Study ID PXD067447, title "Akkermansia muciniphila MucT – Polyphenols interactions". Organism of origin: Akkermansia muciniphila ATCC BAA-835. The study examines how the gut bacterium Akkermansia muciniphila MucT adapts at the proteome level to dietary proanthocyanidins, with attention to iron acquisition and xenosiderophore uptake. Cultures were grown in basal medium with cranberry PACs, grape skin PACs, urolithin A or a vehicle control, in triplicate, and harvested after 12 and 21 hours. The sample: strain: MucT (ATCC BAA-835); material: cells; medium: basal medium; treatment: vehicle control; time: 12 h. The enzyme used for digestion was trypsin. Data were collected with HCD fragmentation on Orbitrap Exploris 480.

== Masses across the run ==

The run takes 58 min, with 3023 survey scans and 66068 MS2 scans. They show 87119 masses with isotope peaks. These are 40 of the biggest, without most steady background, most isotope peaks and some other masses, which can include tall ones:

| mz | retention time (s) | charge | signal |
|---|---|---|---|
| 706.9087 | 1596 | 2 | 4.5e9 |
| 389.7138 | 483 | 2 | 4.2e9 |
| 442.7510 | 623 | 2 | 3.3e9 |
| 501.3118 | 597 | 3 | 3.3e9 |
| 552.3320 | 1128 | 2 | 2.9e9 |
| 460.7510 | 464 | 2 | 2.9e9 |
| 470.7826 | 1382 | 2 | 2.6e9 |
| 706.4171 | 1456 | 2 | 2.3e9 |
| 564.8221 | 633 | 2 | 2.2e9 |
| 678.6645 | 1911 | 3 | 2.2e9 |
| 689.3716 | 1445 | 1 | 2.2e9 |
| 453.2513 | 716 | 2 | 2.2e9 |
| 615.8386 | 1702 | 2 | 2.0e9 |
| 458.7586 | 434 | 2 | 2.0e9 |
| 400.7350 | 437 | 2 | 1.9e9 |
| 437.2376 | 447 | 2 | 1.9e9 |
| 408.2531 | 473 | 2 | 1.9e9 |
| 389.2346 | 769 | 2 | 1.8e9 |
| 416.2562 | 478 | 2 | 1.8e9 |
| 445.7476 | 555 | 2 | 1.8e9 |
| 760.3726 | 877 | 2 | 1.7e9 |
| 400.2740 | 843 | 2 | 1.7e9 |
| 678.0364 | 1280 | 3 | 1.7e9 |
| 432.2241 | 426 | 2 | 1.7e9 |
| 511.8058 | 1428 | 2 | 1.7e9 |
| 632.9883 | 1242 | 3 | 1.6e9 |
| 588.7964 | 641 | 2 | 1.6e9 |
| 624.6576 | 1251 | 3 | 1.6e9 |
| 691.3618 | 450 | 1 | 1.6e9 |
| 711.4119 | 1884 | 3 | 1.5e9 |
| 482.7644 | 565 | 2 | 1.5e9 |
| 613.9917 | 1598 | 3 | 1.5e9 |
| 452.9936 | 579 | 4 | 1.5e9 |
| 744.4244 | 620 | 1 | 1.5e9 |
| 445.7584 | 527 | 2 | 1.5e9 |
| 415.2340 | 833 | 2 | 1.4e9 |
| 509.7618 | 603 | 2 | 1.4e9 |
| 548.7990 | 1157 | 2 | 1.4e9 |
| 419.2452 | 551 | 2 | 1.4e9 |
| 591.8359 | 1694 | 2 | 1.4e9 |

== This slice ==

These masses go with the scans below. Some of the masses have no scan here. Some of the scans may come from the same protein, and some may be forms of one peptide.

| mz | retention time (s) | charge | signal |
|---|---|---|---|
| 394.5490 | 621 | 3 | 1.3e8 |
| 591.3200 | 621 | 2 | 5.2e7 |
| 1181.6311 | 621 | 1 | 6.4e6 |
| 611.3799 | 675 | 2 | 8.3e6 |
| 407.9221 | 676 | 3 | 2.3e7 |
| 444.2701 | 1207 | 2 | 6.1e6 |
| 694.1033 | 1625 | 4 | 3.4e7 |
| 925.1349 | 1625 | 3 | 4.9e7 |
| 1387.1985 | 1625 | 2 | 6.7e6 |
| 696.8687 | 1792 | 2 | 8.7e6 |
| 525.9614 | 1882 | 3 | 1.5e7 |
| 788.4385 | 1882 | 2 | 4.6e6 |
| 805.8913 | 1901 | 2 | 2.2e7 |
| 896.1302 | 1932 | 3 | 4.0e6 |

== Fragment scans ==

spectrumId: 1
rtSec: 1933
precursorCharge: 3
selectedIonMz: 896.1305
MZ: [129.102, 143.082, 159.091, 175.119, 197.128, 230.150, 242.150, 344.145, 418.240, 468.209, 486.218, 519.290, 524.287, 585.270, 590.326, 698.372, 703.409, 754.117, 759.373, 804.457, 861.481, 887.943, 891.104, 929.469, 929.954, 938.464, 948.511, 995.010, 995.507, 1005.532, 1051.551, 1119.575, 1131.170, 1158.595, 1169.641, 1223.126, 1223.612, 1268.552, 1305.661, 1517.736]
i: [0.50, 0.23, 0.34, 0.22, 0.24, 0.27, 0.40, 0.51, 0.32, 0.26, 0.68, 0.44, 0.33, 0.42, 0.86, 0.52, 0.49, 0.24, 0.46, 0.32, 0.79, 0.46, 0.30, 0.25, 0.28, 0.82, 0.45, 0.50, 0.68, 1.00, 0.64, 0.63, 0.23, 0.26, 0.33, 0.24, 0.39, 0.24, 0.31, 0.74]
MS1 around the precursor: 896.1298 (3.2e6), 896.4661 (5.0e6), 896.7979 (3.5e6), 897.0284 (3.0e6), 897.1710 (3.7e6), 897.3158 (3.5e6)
Top hit: AAVEDVLITKEPDWNGSGTLATGSVR
Posterior probability: 0.99
Protein: Hydroxymethylbilane synthase (Amuc_0090, B2ULP1)
Ions assigned: 143.082 (b2); 159.091 (imm W); 175.119 (y1); 230.150 (int(TK)); 242.150 (b3); 344.145 (int(VED)); 418.240 (y4); 468.209 (b5-H2O); 486.218 (b5); 519.290 (y5); 590.326 (y6); 698.372 (b7); 703.409 (y7); 759.373 (y15++); 804.457 (y8); 861.481 (y9); 887.943 (y17++); 929.954 (y18-NH3++); 938.464 (y18++); 948.511 (y10); 995.010 (y19++); 995.507 (y19++ M+1); 1005.532 (y11); 1051.551 (y20++); 1119.575 (y12); 1158.595 (y22++); 1169.641 (b11); 1223.126 (y23++); 1305.661 (y13); 1517.736 (y15)

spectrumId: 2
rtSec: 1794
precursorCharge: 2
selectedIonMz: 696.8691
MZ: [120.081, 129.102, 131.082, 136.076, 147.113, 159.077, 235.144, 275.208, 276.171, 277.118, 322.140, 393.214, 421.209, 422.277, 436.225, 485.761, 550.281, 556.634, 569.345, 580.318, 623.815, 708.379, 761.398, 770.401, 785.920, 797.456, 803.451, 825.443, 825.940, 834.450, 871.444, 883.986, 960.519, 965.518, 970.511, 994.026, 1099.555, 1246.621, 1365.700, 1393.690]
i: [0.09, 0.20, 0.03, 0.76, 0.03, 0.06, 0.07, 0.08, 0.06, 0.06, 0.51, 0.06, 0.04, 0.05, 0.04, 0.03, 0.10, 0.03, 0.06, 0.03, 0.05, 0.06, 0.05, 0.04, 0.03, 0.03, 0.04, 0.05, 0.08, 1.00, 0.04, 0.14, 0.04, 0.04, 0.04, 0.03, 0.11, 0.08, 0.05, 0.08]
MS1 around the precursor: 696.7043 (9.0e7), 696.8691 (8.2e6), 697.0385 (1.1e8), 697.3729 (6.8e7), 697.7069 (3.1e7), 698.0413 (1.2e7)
Top hit: AFEELGLSGWRK
Posterior probability: 0.50
Next best: something else (confidence 0.50)
Protein: Hydroxymethylbilane synthase (Amuc_0090, B2ULP1), if the peptide is right
Ions assigned: 120.081 (imm F); 129.102 (y1-H2O); 147.113 (y1); 623.815 (b11++); 803.451 (y7); 1246.621 (b11)
Probably mixed in: TGYVPGRTPAQYVEFFKK [z=3] - 159.077 (b2); 275.208 (y2); 322.140 (b3); 421.209 (b4); 422.277 (y3); 569.345 (y4); 797.456 (y6); 960.519 (y7)

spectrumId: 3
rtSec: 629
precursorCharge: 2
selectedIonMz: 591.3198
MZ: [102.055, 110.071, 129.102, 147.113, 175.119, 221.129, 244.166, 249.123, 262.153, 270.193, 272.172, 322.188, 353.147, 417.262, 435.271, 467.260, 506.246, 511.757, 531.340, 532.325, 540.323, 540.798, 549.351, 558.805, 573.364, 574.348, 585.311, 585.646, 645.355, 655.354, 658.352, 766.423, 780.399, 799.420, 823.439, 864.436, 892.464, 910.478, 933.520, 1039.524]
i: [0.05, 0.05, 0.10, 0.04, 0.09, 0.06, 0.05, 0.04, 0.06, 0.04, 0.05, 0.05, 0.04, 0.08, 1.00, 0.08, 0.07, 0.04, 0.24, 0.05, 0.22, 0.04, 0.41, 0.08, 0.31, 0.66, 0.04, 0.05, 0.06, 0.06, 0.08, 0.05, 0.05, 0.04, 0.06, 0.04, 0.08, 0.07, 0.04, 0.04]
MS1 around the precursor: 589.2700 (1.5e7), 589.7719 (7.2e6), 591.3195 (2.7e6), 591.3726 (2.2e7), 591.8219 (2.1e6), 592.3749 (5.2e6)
Top hit: TFFKKEEPR
Posterior probability: 0.90
Protein: NADH-quinone oxidoreductase subunit B (nuoB, B2UPT6)
Ions assigned: 102.055 (imm E); 175.119 (y1); 221.129 (a2); 249.123 (b2); 272.172 (y2); 467.260 (y7++); 540.798 (y8++); 658.352 (y5); 892.464 (b7-H2O); 910.478 (b7); 933.520 (y7)

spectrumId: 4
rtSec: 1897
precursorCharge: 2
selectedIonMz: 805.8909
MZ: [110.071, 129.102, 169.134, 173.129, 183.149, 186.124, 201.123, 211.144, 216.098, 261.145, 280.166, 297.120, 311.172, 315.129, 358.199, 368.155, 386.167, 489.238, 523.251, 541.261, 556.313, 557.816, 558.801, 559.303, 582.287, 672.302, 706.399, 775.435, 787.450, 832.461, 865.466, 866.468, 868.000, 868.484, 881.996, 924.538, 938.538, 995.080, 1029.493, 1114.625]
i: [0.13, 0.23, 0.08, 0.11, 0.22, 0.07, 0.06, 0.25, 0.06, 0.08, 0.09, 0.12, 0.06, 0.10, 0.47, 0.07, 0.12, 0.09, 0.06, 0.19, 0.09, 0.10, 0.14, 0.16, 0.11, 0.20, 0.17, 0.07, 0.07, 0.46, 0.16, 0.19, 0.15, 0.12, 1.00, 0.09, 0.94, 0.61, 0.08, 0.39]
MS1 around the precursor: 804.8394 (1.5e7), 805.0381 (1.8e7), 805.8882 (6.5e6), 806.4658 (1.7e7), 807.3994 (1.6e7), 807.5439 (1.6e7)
Top hit: EANAPVPVNTEMPLE
Posterior probability: 0.90
Protein: NADH-quinone oxidoreductase subunit B (nuoB, B2UPT6)
Ions assigned: 261.145 (y2); 297.120 (b3-H2O); 315.129 (b3); 358.199 (y3); 368.155 (b4-H2O); 386.167 (b4); 489.238 (y4); 582.287 (b6); 1029.493 (y9)

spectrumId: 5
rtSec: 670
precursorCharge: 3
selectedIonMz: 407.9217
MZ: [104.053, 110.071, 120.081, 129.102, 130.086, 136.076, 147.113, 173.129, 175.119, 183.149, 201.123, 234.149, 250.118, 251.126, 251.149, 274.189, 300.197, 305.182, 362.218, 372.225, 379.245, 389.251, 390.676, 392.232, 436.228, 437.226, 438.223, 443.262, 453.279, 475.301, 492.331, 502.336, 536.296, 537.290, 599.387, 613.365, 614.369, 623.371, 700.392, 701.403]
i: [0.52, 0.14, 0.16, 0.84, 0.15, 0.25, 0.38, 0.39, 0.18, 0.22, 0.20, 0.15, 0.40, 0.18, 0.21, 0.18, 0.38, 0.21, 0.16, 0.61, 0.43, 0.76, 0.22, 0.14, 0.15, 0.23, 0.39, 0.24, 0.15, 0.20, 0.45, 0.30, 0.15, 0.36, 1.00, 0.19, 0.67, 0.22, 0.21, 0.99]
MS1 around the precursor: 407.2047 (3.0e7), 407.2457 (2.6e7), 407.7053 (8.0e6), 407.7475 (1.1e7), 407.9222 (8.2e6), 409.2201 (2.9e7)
Top hit: KIHIMPIGGKK
Posterior probability: 0.99
Protein: Putative ATP/GTP-binding protein (Amuc_0066, B2ULC2)
Ions assigned: 104.053 (imm M); 110.071 (imm H); 129.102 (y1-H2O); 130.086 (y1-NH3); 147.113 (y1); 251.149 (int(IH)); 300.197 (y6++); 362.218 (b3-NH3); 372.225 (y4-NH3); 379.245 (b3); 389.251 (y4); 453.279 (int(PIGGK)); 475.301 (b4-NH3); 492.331 (b4); 502.336 (y5); 599.387 (y6); 623.371 (b5)

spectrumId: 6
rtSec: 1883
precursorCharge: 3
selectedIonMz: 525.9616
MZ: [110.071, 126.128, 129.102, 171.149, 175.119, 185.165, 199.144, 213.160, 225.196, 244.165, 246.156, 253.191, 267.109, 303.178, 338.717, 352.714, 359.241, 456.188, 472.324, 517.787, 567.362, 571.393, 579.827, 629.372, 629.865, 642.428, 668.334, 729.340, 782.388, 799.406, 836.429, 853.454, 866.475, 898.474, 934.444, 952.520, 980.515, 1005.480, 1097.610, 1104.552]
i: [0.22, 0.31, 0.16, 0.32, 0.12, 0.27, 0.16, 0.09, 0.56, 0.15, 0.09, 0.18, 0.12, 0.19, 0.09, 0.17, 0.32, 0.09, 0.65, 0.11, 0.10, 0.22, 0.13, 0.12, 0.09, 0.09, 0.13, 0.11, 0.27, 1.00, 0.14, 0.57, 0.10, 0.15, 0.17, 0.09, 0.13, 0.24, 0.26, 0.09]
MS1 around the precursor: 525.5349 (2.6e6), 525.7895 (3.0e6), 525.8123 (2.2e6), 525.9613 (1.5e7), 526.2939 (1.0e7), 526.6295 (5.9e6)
Top hit: LVEHPGWDAVILAR
Posterior probability: 0.99
Protein: Hydroxymethylbilane synthase (Amuc_0090, B2ULP1)
Ions assigned: 110.071 (imm H); 175.119 (y1); 185.165 (a2); 213.160 (b2); 246.156 (y2); 359.241 (y3); 456.188 (int(PGWD)); 472.324 (y4); 571.393 (y5); 642.428 (y6); 934.444 (b8); 1005.480 (b9); 1097.610 (y10); 1104.552 (b10)

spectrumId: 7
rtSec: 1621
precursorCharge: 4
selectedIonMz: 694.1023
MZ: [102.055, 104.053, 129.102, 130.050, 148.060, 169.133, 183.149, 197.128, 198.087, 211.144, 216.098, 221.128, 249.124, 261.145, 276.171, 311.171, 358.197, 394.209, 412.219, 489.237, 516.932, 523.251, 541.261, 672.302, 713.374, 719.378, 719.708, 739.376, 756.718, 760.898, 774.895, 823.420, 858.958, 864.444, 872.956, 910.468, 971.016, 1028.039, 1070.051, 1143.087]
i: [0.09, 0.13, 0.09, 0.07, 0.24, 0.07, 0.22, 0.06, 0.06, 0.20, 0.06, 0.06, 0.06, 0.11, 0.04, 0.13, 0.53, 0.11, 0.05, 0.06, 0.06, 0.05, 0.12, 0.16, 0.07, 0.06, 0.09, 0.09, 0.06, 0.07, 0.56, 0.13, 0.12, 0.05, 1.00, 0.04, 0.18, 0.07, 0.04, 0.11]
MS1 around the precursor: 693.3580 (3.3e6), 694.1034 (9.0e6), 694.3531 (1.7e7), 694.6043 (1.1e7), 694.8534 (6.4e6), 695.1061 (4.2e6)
Relative to scan 4, this peptide measures about 1162.61 Da heavier. The peaks in common include that scan's y2, y3 and y4.
Top hit: TFFKKEEPREANAPVPVNTEMPLE
Posterior probability: 0.99
Protein: NADH-quinone oxidoreductase subunit B (nuoB, B2UPT6)
Ions assigned: 102.055 (imm E); 104.053 (imm M); 130.050 (y1-H2O); 148.060 (y1); 169.133 (int(PV-CO)); 183.149 (int(PL-CO)); 197.128 (int(PV)); 198.087 (int(NT-H2O)); 211.144 (int(PL)); 216.098 (int(NT)); 221.128 (a2); 249.124 (b2); 261.145 (y2); 276.171 (int(FK)); 311.171 (int(PVN)); 358.197 (y3); 412.219 (int(PVNT)); 489.237 (y4); 516.932 (b13+++); 541.261 (int(PVNTE)); 672.302 (int(PVNTEM)); 719.378 (b19+++); 719.708 (b19+++ M+1); 739.376 (b12++); 774.895 (b13++); 823.420 (b14++); 864.444 (b15-NH3++); 872.956 (b15++); 910.468 (b7); 971.016 (b17++); 1028.039 (b18++); 1070.051 (b19-NH3++); 1143.087 (b20++)

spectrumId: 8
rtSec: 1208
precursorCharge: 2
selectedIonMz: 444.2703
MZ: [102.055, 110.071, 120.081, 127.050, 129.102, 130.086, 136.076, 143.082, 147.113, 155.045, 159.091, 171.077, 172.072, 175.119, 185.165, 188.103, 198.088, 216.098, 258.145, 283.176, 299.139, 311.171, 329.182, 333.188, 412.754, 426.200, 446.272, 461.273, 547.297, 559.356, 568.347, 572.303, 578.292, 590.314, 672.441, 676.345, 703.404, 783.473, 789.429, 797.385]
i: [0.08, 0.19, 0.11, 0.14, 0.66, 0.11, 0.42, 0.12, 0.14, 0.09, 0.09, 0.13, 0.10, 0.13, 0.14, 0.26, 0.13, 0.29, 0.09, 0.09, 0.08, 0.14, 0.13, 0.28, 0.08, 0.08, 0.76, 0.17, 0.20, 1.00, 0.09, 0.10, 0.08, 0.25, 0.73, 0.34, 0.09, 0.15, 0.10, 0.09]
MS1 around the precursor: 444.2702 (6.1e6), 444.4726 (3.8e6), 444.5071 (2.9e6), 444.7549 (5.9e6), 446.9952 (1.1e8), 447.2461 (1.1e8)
Top hit: NTLIIGTR
Posterior probability: 0.99
Protein: Hydroxymethylbilane synthase (Amuc_0090, B2ULP1)
Ions assigned: 175.119 (y1); 188.103 (a2); 198.088 (b2-H2O); 216.098 (b2); 311.171 (b3-H2O); 329.182 (b3); 333.188 (y3); 446.272 (y4); 559.356 (y5); 672.441 (y6)

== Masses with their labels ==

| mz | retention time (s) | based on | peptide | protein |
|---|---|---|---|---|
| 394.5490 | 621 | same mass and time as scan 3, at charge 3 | TFFKKEEPR | nuoB |
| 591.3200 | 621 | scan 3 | TFFKKEEPR | nuoB |
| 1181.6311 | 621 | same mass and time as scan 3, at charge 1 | TFFKKEEPR | nuoB |
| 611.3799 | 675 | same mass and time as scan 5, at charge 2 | KIHIMPIGGKK | Putative ATP/GTP-binding protein (B2ULC2) |
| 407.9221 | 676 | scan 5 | KIHIMPIGGKK | Putative ATP/GTP-binding protein (B2ULC2) |
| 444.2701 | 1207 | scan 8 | NTLIIGTR | Hydroxymethylbilane synthase (B2ULP1) |
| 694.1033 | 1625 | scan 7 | TFFKKEEPREANAPVPVNTEMPLE | nuoB |
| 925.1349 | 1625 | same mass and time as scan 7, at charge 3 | TFFKKEEPREANAPVPVNTEMPLE | nuoB |
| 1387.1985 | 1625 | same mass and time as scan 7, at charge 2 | TFFKKEEPREANAPVPVNTEMPLE | nuoB |
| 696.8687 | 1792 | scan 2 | AFEELGLSGWRK (only a guess) | Hydroxymethylbilane synthase (B2ULP1), if the peptide is right |
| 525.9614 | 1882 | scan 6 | LVEHPGWDAVILAR | Hydroxymethylbilane synthase (B2ULP1) |
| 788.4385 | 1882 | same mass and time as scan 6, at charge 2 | LVEHPGWDAVILAR | Hydroxymethylbilane synthase (B2ULP1) |
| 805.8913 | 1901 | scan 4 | EANAPVPVNTEMPLE | nuoB |
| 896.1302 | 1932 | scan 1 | AAVEDVLITKEPDWNGSGTLATGSVR | Hydroxymethylbilane synthase (B2ULP1) |

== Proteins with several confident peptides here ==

- Scans 1, 6 and 8: 3 peptides of Hydroxymethylbilane synthase (Amuc_0090, B2ULP1). These scans cover residues 5-12, 109-134 and 163-176 of its 325 residues. Scan 2 may belong here too.
- Scans 3, 4 and 7: 3 peptides of NADH-quinone oxidoreductase subunit B (nuoB, B2UPT6). These scans cover residues 170-193 of its 193 residues.